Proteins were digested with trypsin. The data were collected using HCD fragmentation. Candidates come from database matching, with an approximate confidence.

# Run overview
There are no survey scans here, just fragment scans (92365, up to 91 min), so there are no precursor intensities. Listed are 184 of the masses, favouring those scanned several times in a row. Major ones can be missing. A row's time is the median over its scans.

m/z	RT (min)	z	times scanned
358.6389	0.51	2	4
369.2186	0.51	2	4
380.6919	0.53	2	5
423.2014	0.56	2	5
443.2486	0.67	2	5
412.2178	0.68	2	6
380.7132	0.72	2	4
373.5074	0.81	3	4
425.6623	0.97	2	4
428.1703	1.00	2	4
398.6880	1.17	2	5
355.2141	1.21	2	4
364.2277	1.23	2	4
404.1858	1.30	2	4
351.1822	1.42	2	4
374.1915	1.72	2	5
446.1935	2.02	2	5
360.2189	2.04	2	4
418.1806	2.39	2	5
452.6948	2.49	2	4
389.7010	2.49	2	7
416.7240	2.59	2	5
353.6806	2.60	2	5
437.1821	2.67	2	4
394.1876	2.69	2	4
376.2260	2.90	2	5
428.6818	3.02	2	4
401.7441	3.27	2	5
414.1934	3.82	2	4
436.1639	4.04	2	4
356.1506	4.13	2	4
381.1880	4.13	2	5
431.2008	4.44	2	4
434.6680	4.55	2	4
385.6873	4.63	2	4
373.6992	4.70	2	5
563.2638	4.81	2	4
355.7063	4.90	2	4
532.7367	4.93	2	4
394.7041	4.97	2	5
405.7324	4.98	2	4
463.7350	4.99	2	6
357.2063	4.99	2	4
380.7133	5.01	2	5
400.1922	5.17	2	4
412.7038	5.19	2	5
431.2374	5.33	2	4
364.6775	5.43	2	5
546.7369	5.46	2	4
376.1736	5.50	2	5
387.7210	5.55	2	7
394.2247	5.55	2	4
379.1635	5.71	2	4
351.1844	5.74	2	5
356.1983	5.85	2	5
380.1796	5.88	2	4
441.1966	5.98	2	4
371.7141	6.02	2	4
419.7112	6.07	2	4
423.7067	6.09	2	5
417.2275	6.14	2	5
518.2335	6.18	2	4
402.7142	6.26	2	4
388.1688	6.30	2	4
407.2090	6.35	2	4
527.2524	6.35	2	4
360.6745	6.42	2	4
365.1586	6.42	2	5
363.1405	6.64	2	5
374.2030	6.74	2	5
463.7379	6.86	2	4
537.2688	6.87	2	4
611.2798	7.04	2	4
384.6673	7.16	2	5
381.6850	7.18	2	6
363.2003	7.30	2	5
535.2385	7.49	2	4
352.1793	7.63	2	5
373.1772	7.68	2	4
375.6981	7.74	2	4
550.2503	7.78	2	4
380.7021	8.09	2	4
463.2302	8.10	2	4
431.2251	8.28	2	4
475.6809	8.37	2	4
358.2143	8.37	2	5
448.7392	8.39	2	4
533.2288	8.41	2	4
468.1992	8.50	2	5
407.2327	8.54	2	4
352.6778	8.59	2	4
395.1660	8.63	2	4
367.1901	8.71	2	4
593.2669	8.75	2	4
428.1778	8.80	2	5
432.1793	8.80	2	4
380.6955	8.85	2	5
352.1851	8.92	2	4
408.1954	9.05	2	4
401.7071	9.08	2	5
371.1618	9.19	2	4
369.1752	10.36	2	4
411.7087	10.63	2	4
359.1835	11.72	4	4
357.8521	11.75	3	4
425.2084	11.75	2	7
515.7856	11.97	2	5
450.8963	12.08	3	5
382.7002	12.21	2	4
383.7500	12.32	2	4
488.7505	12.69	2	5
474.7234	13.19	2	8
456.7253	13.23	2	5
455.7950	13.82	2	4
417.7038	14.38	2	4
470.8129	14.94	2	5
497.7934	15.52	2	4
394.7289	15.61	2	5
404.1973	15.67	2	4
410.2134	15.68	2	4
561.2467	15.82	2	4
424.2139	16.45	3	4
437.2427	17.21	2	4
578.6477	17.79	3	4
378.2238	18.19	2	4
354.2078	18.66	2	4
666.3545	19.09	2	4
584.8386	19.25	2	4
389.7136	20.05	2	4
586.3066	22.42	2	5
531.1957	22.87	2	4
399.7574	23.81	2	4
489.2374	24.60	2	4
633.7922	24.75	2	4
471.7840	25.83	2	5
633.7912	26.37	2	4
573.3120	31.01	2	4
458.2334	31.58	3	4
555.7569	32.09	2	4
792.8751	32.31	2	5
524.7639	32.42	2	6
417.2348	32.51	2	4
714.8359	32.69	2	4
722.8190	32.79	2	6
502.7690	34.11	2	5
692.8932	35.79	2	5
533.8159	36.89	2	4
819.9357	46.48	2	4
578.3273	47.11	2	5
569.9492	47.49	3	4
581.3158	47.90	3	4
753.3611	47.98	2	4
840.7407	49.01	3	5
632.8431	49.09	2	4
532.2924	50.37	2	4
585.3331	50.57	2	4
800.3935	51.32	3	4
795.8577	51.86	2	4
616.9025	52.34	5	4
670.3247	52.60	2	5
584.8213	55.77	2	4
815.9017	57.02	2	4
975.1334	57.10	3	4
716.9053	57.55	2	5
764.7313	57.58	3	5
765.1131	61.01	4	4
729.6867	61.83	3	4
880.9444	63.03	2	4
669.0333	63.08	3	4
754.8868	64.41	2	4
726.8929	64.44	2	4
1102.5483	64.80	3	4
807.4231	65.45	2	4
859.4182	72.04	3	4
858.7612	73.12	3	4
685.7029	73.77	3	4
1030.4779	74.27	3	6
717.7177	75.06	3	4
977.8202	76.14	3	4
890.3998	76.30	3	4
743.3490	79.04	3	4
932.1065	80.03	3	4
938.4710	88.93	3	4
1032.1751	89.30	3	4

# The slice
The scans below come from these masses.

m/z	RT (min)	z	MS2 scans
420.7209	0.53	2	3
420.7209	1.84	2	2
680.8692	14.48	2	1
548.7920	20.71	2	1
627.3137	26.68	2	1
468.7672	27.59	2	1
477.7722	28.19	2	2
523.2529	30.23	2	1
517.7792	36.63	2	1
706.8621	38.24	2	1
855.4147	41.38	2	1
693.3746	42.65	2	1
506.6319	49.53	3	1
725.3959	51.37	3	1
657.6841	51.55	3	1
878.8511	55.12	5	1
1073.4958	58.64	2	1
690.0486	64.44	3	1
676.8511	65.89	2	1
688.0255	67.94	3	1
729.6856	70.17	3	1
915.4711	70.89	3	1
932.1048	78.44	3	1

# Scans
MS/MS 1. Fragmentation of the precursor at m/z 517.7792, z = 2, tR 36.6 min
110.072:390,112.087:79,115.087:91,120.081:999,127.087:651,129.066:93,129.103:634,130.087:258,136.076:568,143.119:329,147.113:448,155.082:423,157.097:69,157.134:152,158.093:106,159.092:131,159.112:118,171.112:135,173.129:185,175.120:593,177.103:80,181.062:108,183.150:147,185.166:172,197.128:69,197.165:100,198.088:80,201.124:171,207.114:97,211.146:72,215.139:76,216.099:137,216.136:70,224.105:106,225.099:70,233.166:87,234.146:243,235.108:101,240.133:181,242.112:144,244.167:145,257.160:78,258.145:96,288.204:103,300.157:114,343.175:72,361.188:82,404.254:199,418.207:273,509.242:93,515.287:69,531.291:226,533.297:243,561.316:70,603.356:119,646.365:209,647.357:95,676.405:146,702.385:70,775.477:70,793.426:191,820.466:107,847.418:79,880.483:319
Proposed sequence: GPSFIEGISK
How sure: 99%
Interpreted peaks:
F immonium 120.081
a(2) 127.087
y(1)-H2O 129.103
y(1)-NH3 130.087
y(1) 147.113
b(2) 155.082
y(2)-H2O 216.136
b(3)-H2O 224.105
y(2) 234.146
b(3) 242.112
y(5)-H2O++ 258.145
internal IEG 300.157
y(4) 404.254
y(5)-H2O 515.287
y(5) 533.297
y(8) 880.483

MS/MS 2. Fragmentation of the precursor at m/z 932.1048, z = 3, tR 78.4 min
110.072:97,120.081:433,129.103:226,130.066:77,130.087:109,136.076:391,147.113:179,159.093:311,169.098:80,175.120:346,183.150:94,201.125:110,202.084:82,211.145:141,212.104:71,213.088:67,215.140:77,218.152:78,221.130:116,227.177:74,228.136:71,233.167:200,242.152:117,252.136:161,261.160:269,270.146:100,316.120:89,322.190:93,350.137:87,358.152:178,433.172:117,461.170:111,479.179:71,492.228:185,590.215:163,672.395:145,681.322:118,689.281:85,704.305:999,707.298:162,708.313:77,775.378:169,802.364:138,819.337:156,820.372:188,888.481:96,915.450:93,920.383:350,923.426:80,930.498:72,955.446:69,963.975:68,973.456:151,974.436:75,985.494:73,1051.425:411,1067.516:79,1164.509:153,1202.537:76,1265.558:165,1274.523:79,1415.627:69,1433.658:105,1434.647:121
Proposed sequence: EEGYEVILINSNPATIMTDPDMADR
How sure: 99%
Interpreted peaks:
Y immonium 136.076
internal PA 169.098
y(1) 175.120
internal NS 202.084
internal NP 212.104
internal DP 213.088
internal TI 215.140
internal IL 227.177
internal IN 228.136
internal PAT-H2O 252.136
internal PAT 270.146
b(3) 316.120
internal EGY 350.137
b(4)-H2O 461.170
b(4) 479.179
y(4) 492.228
b(5)-H2O 590.215
b(6)-H2O 689.281
y(6) 704.305
b(6) 707.298
y(13)-H2O++ 708.313
b(7)-H2O 802.364
y(7) 819.337
b(7) 820.372
b(8)-H2O 915.450
y(8) 920.383
y(9) 1051.425
y(10) 1164.509
y(11) 1265.558
y(13)-H2O 1415.627
y(13) 1433.658

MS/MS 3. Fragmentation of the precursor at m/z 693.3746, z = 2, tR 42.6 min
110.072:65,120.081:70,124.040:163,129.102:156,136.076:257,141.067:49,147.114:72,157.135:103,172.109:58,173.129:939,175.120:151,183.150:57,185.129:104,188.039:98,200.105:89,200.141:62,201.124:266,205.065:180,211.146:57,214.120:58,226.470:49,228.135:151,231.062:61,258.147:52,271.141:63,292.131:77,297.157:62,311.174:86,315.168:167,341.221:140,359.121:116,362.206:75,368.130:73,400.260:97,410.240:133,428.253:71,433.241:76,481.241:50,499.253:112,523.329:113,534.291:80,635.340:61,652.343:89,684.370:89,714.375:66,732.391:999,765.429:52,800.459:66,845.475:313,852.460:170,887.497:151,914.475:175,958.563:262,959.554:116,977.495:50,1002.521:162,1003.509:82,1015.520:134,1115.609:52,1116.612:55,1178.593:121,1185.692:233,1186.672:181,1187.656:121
Proposed sequence: QAALDSGALAIAER
How sure: 90%
Interpreted peaks:
a(2) 172.109
y(1) 175.120
b(2) 200.105
b(3) 271.141
b(5)-H2O 481.241
b(5) 499.253
p-H2O++ 684.370
y(8) 800.459
y(9) 887.497
y(10) 1002.521
y(11) 1115.609
y(11) iso1 1116.612
Probably mixed in: GM[Oxidation]YYSLTFSAAR (2+), giving b(2) 205.065, b(3) 368.130, y(6) 652.343, y(7) 765.429, y(8) 852.460, y(9) 1015.520, y(10) 1178.593

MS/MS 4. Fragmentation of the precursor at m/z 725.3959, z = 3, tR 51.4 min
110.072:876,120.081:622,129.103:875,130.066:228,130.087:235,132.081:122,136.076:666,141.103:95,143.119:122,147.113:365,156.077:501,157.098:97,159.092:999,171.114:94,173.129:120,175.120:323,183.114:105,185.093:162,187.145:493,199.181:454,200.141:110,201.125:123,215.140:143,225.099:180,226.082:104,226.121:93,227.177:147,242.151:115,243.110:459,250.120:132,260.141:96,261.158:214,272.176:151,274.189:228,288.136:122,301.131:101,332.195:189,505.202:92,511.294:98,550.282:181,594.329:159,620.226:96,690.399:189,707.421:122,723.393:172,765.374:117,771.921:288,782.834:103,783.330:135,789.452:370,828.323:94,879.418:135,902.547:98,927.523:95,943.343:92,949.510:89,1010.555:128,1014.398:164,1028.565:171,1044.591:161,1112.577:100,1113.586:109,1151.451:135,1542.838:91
Proposed sequence: LLQNYPSSNISHLLYVANK
How sure: 90%
Interpreted peaks:
H immonium 110.072
y(1)-H2O 129.103
y(1)-NH3 130.087
Y immonium 136.076
y(1) 147.113
a(2) 199.181
b(2) 227.177
y(2) 261.158
y(3) 332.195
y(5) 594.329
y(13)++ 723.393
y(14)++ 771.921
y(9) 1044.591
b(10)-H2O 1112.577
b(10)-H2O iso1 1113.586
y(14) 1542.838

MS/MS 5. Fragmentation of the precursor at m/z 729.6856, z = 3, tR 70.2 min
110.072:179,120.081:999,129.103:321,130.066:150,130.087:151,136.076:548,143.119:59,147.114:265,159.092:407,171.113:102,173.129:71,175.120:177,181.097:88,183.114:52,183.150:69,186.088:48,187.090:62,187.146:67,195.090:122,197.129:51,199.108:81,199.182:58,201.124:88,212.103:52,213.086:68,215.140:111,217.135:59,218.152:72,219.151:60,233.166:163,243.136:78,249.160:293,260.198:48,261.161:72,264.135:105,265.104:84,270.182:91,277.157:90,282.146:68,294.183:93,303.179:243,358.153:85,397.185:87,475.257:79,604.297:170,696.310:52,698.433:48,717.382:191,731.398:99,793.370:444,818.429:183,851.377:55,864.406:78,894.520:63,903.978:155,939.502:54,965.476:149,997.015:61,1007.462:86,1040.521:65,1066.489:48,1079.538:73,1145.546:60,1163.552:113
Proposed sequence: YINPDFTWANFTLEEQAK
How sure: 99%
Interpreted peaks:
F immonium 120.081
y(1)-H2O 129.103
y(1)-NH3 130.087
Y immonium 136.076
y(1) 147.114
W immonium 159.092
internal AN 186.088
internal TL-CO 187.146
internal TL-H2O 197.129
y(2)-NH3 201.124
internal NP 212.103
internal PD 213.086
internal TL 215.140
y(2) 218.152
internal LE 243.136
a(2) 249.160
b(2) 277.157
y(4) 475.257
y(5) 604.297
y(6) 717.382
y(7) 818.429
y(9) 1079.538

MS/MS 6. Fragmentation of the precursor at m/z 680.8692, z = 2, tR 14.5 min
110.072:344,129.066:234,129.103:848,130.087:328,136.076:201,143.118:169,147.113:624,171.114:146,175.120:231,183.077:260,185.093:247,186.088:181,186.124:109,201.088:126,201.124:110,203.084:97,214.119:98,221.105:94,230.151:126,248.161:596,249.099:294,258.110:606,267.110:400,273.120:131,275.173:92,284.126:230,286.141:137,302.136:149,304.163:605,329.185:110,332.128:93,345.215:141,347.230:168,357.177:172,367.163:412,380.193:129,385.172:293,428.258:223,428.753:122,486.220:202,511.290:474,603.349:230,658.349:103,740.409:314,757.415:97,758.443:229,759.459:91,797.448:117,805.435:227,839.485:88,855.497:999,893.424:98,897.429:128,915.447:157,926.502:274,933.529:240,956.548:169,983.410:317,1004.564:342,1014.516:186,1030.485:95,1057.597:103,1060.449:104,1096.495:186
Proposed sequence: AGEVAKEETVVTK
How sure: 99%
Interpreted peaks:
b(2) 129.066
y(1)-H2O 129.103
y(1)-NH3 130.087
y(1) 147.113
y(2)-H2O 230.151
y(2) 248.161
b(3) 258.110
internal GEV 286.141
a(4) 329.185
y(3) 347.230
b(4) 357.177
y(7) 805.435
b(9)-H2O 897.429
b(9) 915.447
y(8) 933.529
y(9) 1004.564
b(10) 1014.516

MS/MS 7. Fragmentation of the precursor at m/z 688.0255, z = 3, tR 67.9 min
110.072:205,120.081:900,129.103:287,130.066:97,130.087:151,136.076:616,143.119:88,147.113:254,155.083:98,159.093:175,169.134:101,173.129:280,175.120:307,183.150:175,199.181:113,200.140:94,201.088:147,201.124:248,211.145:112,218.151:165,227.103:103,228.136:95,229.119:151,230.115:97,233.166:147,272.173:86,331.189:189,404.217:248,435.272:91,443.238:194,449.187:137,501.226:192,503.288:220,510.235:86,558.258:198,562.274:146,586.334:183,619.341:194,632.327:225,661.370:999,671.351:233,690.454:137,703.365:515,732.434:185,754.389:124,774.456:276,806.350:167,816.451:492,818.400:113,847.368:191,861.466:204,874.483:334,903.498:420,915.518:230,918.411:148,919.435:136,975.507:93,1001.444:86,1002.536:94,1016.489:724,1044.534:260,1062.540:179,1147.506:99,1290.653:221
Proposed sequence: TVVSGLVNYIPLEEMQNR
How sure: 90%
Interpreted peaks:
Y immonium 136.076
a(2) 173.129
y(1) 175.120
b(2) 201.124
y(6) 806.350
y(7) 919.435
y(8) 1016.489

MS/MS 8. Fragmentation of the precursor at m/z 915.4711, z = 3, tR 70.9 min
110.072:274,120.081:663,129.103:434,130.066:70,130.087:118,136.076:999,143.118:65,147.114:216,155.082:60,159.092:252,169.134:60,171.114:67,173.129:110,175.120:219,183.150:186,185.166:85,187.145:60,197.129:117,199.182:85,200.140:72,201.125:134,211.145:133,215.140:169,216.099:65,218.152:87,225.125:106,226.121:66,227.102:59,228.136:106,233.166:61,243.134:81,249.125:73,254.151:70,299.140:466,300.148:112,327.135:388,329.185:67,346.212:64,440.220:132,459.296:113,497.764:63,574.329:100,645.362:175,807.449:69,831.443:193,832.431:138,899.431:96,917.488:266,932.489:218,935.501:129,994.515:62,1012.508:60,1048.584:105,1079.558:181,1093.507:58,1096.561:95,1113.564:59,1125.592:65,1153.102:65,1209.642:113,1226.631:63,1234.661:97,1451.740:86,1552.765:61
Proposed sequence: YYLLTNRPEVSDTLFTWADLQAK
How sure: 99%
Interpreted peaks:
F immonium 120.081
y(1)-H2O 129.103
y(1)-NH3 130.087
Y immonium 136.076
y(1) 147.114
W immonium 159.092
internal LT-CO 187.145
internal LT-H2O 197.129
y(2)-H2O 200.140
y(2)-NH3 201.125
internal LT 215.140
internal TN 216.099
y(2) 218.152
internal PE 227.102
internal FT 249.125
a(2) 299.140
b(2) 327.135
y(3)-NH3 329.185
y(3) 346.212
b(3) 440.220
y(4) 459.296
y(5) 574.329
y(6) 645.362
y(7) 831.443
y(8) 932.489
y(9) 1079.558
y(19)++ 1096.561
y(20)++ 1153.102
y(21)++ 1209.642
b(12) 1451.740
b(13) 1552.765

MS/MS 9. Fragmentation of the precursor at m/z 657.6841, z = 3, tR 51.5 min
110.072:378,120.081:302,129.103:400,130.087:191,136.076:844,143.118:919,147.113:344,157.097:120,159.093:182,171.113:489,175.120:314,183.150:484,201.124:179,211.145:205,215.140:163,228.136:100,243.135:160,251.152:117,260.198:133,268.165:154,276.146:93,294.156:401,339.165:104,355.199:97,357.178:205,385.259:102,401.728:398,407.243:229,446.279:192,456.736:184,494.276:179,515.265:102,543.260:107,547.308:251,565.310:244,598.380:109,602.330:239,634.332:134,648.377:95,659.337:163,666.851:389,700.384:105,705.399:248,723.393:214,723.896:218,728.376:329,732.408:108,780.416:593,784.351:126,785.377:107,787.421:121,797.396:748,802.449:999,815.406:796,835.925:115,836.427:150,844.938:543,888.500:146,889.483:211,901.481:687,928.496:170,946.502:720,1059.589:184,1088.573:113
Proposed sequence: GVHLSAYSPLGSPGTTWLK
How sure: 99%
Interpreted peaks:
H immonium 110.072
a(2) 129.103
y(1)-NH3 130.087
Y immonium 136.076
internal LG-CO 143.118
y(1) 147.113
b(2) 157.097
W immonium 159.093
internal LG 171.113
internal PL-CO 183.150
internal LS 201.124
internal PL 211.145
internal HL 251.152
y(2) 260.198
internal PLG 268.165
b(3)-H2O 276.146
b(3) 294.156
internal SPLG 355.199
internal PGTT 357.178
y(7)++ 401.728
b(4) 407.243
y(3) 446.279
b(9)++ 456.736
b(5) 494.276
internal PGTTW 543.260
b(6)-H2O 547.308
b(6) 565.310
y(5) 648.377
a(7) 700.384
y(6) 705.399
b(7) 728.376
b(8)-H2O 797.396
y(7) 802.449
b(8) 815.406
y(8) 889.483
y(9)-H2O 928.496
y(9) 946.502
y(10) 1059.589

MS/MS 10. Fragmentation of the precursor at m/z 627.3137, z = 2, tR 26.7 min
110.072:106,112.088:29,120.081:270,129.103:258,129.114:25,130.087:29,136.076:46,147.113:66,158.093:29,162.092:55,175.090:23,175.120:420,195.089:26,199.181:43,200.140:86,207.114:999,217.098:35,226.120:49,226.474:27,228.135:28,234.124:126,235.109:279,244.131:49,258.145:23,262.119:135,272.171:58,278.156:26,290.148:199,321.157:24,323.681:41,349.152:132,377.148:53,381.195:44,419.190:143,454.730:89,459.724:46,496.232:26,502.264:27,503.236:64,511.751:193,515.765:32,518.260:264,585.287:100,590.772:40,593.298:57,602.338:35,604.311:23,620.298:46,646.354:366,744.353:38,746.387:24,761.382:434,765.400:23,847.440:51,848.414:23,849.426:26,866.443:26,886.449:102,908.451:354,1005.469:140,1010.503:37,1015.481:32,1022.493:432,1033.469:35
Proposed sequence: DKYTMLPETR
How sure: 65%
Lower-ranked matches: KDYTMLPETR, 15%; another sequence or form, 20%
Interpreted peaks for the leading candidate:
R-NH3 immonium 112.088
R immonium 129.114
Y immonium 136.076
y(1)-NH3 158.093
y(1) 175.120
b(2)-H2O 226.120
b(2) 244.131
y(4) 502.264
y(6) 746.387
y(7) 847.440
b(7) 849.426
y(8) 1010.503

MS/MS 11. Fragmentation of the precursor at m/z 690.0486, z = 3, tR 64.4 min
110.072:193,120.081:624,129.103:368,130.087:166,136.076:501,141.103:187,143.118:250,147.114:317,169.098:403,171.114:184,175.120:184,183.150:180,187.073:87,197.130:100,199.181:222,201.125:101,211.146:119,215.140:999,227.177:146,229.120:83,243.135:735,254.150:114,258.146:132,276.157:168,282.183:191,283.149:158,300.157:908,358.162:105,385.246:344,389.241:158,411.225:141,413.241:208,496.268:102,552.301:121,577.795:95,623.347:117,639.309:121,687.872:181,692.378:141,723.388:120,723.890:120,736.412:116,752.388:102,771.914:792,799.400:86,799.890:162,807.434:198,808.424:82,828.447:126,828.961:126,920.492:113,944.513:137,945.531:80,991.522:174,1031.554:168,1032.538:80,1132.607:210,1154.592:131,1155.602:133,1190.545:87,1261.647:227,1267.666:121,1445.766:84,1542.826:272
Proposed sequence: LEGIIPALETSHALAYLEK
How sure: 99%
Interpreted peaks:
H immonium 110.072
y(1)-H2O 129.103
y(1)-NH3 130.087
Y immonium 136.076
internal PA-CO 141.103
internal GI-CO 143.118
y(1) 147.114
internal PA 169.098
internal GI 171.114
internal IP-CO 183.150
internal EG 187.073
internal II-CO 199.181
internal IP 211.146
a(2) 215.140
internal II 227.177
b(2) 243.135
y(2)-H2O 258.146
y(2) 276.157
internal IPA 282.183
b(3) 300.157
a(4) 385.246
y(3) 389.241
internal PALE 411.225
b(4) 413.241
y(4) 552.301
y(5) 623.347
y(12)++ 687.872
y(13)++ 723.388
y(13)++ iso1 723.890
y(14)++ 771.914
y(15)++ 828.447
y(8) 944.513
y(9) 1031.554
y(10) 1132.607
y(11) 1261.647
y(13) 1445.766
y(14) 1542.826

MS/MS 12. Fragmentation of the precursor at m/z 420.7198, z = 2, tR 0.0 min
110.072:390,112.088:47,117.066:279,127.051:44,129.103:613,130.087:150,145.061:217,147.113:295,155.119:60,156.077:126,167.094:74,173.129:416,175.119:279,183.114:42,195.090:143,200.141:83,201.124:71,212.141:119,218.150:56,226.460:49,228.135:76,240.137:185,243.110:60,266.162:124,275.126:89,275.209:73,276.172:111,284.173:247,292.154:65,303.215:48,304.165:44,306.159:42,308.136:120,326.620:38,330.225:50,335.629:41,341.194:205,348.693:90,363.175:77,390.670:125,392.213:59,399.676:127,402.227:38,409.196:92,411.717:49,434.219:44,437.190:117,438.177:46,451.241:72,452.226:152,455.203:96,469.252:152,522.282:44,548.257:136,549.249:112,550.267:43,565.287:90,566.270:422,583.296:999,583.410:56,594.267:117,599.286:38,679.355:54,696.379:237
Proposed sequence: GSINQGHK
How sure: 99%
Interpreted peaks:
H immonium 110.072
a(2) 117.066
b(2)-H2O 127.051
y(1)-H2O 129.103
y(1)-NH3 130.087
b(2) 145.061
y(1) 147.113
internal GH-CO 167.094
internal SI-CO 173.129
internal SI-H2O 183.114
internal GH 195.090
internal IN-CO 200.141
internal SI 201.124
internal IN 228.135
b(3)-H2O 240.137
internal NQ 243.110
y(2)-H2O 266.162
y(2) 284.173
y(5)++ 292.154
y(3) 341.194
y(6)++ 348.693
y(7)++ 392.213
p-H2O++ 411.717
internal NQGH 437.190
y(4)-H2O 451.241
y(4)-NH3 452.226
y(4) 469.252
y(5)-NH3 566.270
y(5) 583.296
y(6)-NH3 679.355
y(6) 696.379

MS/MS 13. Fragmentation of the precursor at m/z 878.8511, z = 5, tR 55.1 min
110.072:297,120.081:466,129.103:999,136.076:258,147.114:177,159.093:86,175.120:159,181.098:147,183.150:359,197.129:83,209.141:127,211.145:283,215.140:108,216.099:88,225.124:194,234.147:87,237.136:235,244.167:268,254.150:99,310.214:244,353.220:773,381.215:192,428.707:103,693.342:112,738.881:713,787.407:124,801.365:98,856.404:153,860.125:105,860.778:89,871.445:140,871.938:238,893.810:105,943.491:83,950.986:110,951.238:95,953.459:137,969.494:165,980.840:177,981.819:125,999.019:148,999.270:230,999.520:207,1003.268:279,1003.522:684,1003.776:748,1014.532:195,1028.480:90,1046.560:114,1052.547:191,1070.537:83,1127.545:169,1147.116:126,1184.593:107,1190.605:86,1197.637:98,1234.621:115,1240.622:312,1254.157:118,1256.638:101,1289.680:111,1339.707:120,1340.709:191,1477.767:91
Proposed sequence: LYEADARSFHALAQHDVRVAVANITPGSMTAPYLNTQSFK
How sure: 60%
Lower-ranked matches: another sequence or form, 40%
Interpreted peaks:
H immonium 110.072
F immonium 120.081
y(1)-H2O 129.103
Y immonium 136.076
y(1) 147.114
y(3) 381.215
b(14)++ 787.407
y(16)++ 871.938
y(20)++ 1070.537
y(25)++ 1340.709

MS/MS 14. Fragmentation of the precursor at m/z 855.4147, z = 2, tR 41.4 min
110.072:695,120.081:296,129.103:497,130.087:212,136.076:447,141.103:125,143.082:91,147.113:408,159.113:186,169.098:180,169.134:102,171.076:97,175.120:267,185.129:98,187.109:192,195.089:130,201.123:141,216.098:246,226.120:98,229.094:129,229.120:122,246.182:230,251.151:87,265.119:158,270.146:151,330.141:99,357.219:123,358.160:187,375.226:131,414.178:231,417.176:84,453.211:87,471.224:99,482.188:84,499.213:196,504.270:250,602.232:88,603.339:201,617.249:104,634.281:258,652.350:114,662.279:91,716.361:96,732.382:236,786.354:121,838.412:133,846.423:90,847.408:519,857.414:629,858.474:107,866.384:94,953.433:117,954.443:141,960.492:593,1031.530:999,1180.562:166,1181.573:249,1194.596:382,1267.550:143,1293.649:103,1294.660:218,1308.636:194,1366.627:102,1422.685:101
Proposed sequence: VSTNNYALDEVEEVK
How sure: 99%
Interpreted peaks:
y(1)-H2O 129.103
y(1)-NH3 130.087
Y immonium 136.076
y(1) 147.113
a(2) 159.113
b(2)-H2O 169.098
internal AL 185.129
b(2) 187.109
internal LD-CO 201.123
internal TN 216.098
internal NN 229.094
internal LD 229.120
y(2) 246.182
b(3)-H2O 270.146
internal TNN 330.141
y(3)-H2O 357.219
internal LDE 358.160
y(3) 375.226
internal STNN 417.176
b(5)-NH3 499.213
y(4) 504.270
y(5) 603.339
b(6)-NH3 662.279
y(6) 732.382
y(7) 847.408
y(8) 960.492
y(9) 1031.530
y(10) 1194.596
y(11) 1308.636
y(12) 1422.685

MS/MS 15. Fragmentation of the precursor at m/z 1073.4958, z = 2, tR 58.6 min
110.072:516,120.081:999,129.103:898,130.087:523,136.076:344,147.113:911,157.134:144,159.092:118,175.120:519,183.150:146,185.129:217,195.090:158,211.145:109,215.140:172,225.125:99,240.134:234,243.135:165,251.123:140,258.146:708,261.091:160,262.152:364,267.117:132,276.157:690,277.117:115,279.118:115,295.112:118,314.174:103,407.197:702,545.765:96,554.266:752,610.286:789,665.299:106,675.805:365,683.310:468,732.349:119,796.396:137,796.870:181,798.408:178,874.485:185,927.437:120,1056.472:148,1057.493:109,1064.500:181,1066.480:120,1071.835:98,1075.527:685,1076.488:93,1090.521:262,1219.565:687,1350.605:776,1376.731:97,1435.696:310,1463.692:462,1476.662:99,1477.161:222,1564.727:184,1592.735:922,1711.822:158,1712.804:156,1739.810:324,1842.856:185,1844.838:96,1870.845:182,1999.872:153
Proposed sequence: LAEQAERYEEMIEFMEK
How sure: 99%
Interpreted peaks:
F immonium 120.081
y(1)-H2O 129.103
y(1)-NH3 130.087
Y immonium 136.076
y(1) 147.113
a(2) 157.134
b(2) 185.129
internal IE-CO 215.140
internal IE-H2O 225.125
internal IE 243.135
internal FM-CO 251.123
y(2)-H2O 258.146
internal EM 261.091
y(2) 276.157
internal EF 277.117
internal FM 279.118
b(3) 314.174
y(3) 407.197
b(9)++ 545.765
y(4) 554.266
b(10)++ 610.286
y(5)-H2O 665.299
b(11)++ 675.805
y(5) 683.310
b(12)++ 732.349
y(6) 796.396
b(13)++ 796.870
b(7) 798.408
y(7) 927.437
y(8) 1056.472
p-H2O++ 1064.500
b(9) 1090.521
b(10) 1219.565
b(11) 1350.605
a(12) 1435.696
b(12) 1463.692
b(13) 1592.735
b(14) 1739.810
a(15) 1842.856
b(15) 1870.845
b(16) 1999.872

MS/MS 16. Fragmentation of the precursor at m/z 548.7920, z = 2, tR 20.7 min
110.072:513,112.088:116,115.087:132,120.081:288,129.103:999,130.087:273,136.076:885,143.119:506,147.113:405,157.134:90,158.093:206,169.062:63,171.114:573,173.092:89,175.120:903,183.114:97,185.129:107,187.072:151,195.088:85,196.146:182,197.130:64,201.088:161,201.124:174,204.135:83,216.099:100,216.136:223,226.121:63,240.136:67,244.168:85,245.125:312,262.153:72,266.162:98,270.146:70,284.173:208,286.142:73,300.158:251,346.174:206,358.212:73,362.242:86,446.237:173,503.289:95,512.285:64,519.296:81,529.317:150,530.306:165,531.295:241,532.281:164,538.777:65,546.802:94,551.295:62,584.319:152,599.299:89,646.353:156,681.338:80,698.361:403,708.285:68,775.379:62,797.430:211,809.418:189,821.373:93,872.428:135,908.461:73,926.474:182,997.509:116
Proposed sequence: GIEVADHLSR
How sure: 90%
Interpreted peaks:
H immonium 110.072
R-NH3 immonium 112.088
a(2) 143.119
y(1)-NH3 158.093
b(2) 171.114
y(1) 175.120
y(2)-NH3 245.125
y(2) 262.153
internal VAD 286.142
b(3) 300.158
y(3)-NH3 358.212
y(6)-NH3 681.338
y(6) 698.361
y(7) 797.430
y(8)-H2O 908.461
y(8) 926.474

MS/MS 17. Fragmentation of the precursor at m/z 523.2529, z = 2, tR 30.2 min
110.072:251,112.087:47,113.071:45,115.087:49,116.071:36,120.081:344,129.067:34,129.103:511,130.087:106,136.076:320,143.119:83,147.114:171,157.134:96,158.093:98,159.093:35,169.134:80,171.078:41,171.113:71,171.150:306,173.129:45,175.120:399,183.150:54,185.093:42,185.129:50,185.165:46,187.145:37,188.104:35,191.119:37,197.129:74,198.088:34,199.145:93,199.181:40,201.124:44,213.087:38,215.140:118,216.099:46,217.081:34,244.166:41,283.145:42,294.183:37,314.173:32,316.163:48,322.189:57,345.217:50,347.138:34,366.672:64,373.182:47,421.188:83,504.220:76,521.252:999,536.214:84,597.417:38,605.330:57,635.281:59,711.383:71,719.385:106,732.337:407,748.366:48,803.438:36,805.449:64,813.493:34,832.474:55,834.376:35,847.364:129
Proposed sequence: VVDPVDMDR
How sure: 99%
Interpreted peaks:
R-NH3 immonium 112.087
y(1)-NH3 158.093
a(2) 171.150
y(1) 175.120
b(2) 199.145
b(3) 314.173
y(6)++ 366.672
y(3) 421.188
y(4) 536.214
y(5) 635.281
y(6) 732.337
y(7) 847.364

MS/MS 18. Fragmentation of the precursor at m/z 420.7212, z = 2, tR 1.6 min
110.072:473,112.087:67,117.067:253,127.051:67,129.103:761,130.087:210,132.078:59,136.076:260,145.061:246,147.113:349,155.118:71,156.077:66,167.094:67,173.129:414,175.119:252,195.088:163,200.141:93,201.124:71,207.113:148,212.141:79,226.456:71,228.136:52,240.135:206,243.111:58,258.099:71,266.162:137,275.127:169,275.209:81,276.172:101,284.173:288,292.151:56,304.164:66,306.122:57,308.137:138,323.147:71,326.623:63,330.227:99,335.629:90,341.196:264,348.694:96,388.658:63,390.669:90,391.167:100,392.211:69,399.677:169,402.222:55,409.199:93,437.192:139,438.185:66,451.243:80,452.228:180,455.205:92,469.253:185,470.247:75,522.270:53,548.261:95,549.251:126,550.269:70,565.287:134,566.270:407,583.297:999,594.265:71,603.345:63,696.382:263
Same precursor as scan 12, but 2 min later. Recurring here: that scan's y(2), y(3), y(4), y(5), y(5)++, y(6), y(6)++ and y(7)++.
Proposed sequence: GSINQGHK
How sure: 99%
Interpreted peaks:
H immonium 110.072
a(2) 117.067
b(2)-H2O 127.051
y(1)-H2O 129.103
y(1)-NH3 130.087
b(2) 145.061
y(1) 147.113
internal GH-CO 167.094
internal SI-CO 173.129
internal GH 195.088
internal IN-CO 200.141
internal SI 201.124
internal IN 228.136
b(3)-H2O 240.135
internal NQ 243.111
y(2)-H2O 266.162
y(2) 284.173
y(5)++ 292.151
internal QGH 323.147
y(3) 341.196
y(6)++ 348.694
y(7)++ 392.211
internal NQGH 437.192
y(4)-H2O 451.243
y(4)-NH3 452.228
y(4) 469.253
y(5)-NH3 566.270
y(5) 583.297
y(6) 696.382

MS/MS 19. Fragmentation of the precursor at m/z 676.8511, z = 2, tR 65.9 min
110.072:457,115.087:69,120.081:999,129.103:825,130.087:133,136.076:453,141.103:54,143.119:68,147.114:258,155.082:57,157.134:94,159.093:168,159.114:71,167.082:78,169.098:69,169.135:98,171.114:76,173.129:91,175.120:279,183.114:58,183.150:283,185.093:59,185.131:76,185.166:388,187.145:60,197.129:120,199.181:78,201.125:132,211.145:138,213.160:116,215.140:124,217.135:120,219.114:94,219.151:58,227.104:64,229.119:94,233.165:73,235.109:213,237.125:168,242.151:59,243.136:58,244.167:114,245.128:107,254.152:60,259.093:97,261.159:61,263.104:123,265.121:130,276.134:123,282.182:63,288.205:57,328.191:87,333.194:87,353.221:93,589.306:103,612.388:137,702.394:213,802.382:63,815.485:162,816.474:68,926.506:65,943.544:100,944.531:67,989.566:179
Proposed sequence: DFFQIIQQTGR
How sure: 99%
Interpreted peaks:
F immonium 120.081
y(1) 175.120
a(2) 235.109
b(2) 263.104
y(3) 333.194
y(5) 589.306
y(6) 702.394
y(7) 815.485
y(8)-NH3 926.506
y(8) 943.544

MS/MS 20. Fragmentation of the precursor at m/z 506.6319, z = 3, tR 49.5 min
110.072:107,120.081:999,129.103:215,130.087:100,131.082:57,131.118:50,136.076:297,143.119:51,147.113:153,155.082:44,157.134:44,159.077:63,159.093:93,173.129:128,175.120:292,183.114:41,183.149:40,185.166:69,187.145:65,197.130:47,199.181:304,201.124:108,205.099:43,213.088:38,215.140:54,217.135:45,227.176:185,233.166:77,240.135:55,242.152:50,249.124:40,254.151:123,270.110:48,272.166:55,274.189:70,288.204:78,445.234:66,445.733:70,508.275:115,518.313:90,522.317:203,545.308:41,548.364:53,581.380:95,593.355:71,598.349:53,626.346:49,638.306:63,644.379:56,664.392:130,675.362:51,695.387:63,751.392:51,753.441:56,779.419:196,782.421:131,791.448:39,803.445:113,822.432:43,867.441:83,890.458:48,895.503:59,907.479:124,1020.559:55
Proposed sequence: ASILLLQDAAPHLR
How sure: 99%
Interpreted peaks:
H immonium 110.072
a(2) 131.082
b(2) 159.077
y(1) 175.120
internal AAP 240.135
b(3)-H2O 254.151
y(2) 288.204
y(8)-H2O++ 445.234
y(8)-NH3++ 445.733
y(4) 522.317
y(5) 593.355
y(6) 664.392
y(7) 779.419
y(8)-NH3 890.458
y(8) 907.479
y(9) 1020.559

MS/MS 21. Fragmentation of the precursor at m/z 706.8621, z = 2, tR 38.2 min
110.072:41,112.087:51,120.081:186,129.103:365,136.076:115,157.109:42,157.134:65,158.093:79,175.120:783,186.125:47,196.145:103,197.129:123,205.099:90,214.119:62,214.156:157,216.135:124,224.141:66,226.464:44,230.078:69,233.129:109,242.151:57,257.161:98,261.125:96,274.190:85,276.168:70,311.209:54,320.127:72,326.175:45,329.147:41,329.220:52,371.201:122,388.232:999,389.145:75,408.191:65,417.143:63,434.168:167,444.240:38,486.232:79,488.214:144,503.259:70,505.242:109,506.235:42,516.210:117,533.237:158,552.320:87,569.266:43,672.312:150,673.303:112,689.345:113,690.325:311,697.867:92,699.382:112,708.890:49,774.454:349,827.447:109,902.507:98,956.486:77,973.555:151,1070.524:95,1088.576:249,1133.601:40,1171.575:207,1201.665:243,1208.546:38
Proposed sequence: QLTNEQFYITR
How sure: 99%
Interpreted peaks:
R-NH3 immonium 112.087
F immonium 120.081
Y immonium 136.076
y(1)-H2O 157.109
y(1)-NH3 158.093
y(1) 175.120
a(2) 214.156
b(2)-H2O 224.141
b(2) 242.151
y(2) 276.168
b(3)-NH3 326.175
y(4) 552.320
b(5)-NH3 569.266
p-H2O++ 697.867
y(5) 699.382
y(6) 827.447
y(7) 956.486
y(8) 1070.524
y(9) 1171.575

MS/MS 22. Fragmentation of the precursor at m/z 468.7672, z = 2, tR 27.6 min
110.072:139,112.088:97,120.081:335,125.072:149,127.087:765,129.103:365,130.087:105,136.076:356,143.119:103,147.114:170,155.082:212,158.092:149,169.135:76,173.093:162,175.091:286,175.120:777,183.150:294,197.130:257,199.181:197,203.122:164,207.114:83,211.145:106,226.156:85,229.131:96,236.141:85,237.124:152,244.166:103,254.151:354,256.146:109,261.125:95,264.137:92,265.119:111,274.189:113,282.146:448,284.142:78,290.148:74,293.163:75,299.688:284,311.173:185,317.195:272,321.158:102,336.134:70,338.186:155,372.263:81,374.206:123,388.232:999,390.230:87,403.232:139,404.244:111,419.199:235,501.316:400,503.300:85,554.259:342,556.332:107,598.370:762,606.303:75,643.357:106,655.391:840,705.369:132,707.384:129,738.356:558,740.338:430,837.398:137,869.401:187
Proposed sequence: GE[Dehydrated]LGPIAAAR
How sure: 85%
Lower-ranked matches: another sequence or form, 15%
Interpreted peaks:
R-NH3 immonium 112.088
y(1)-NH3 158.092
y(1) 175.120
y(2)-NH3 229.131
a(3) 254.151
b(3)-H2O 264.137
b(3) 282.146
y(6)++ 299.688
y(3) 317.195
b(4)-H2O 321.158
y(4) 388.232
y(5) 501.316
y(6) 598.370
y(7) 655.391

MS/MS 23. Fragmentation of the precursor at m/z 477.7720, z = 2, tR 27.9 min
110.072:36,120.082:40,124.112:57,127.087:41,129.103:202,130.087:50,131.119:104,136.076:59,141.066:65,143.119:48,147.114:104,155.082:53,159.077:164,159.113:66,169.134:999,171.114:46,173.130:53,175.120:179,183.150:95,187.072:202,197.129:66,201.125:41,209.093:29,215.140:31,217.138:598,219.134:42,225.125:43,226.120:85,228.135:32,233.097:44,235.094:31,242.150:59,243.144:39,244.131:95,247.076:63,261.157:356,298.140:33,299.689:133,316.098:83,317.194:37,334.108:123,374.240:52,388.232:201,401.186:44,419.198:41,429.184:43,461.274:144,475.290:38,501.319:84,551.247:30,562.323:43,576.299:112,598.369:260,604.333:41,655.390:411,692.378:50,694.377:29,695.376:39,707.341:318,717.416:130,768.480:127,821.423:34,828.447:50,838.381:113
Against scan 22, this peptide measures about 18.01 Da heavier. The peaks in common include that scan's y(1), y(3), y(4), y(5), y(6), y(6)++ and y(7).
Proposed sequence: GELGPIAAAR
How sure: 99%
Interpreted peaks:
a(2) 159.077
y(1) 175.120
b(2) 187.072
y(6)++ 299.689
y(3) 317.194
y(4) 388.232
y(5) 501.319
y(6) 598.369
y(7) 655.390
y(8) 768.480
Probably mixed in: LMMDSINK (2+), giving y(1) 147.114, y(2) 261.157, y(3) 374.240, y(4) 461.274, y(5) 576.299, y(6) 707.341, y(7) 838.381

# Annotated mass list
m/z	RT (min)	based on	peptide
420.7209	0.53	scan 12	GSINQGHK
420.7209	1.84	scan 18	GSINQGHK
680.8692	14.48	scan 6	AGEVAKEETVVTK
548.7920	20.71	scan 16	GIEVADHLSR
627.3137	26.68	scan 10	DKYTMLPETR (uncertain)
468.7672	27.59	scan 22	GE[Dehydrated]LGPIAAAR
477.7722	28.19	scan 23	GELGPIAAAR
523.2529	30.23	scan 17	VVDPVDMDR
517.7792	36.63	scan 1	GPSFIEGISK
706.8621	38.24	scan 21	QLTNEQFYITR
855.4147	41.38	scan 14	VSTNNYALDEVEEVK
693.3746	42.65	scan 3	QAALDSGALAIAER
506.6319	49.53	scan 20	ASILLLQDAAPHLR
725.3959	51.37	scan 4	LLQNYPSSNISHLLYVANK
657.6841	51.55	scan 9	GVHLSAYSPLGSPGTTWLK
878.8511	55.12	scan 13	LYEADARSFHALAQHDVRVAVANITPGSMTAPYLNTQSFK (uncertain)
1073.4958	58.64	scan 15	LAEQAERYEEMIEFMEK
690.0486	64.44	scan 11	LEGIIPALETSHALAYLEK
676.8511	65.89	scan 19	DFFQIIQQTGR
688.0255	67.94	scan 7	TVVSGLVNYIPLEEMQNR
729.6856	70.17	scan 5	YINPDFTWANFTLEEQAK
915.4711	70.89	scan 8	YYLLTNRPEVSDTLFTWADLQAK
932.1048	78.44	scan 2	EEGYEVILINSNPATIMTDPDMADR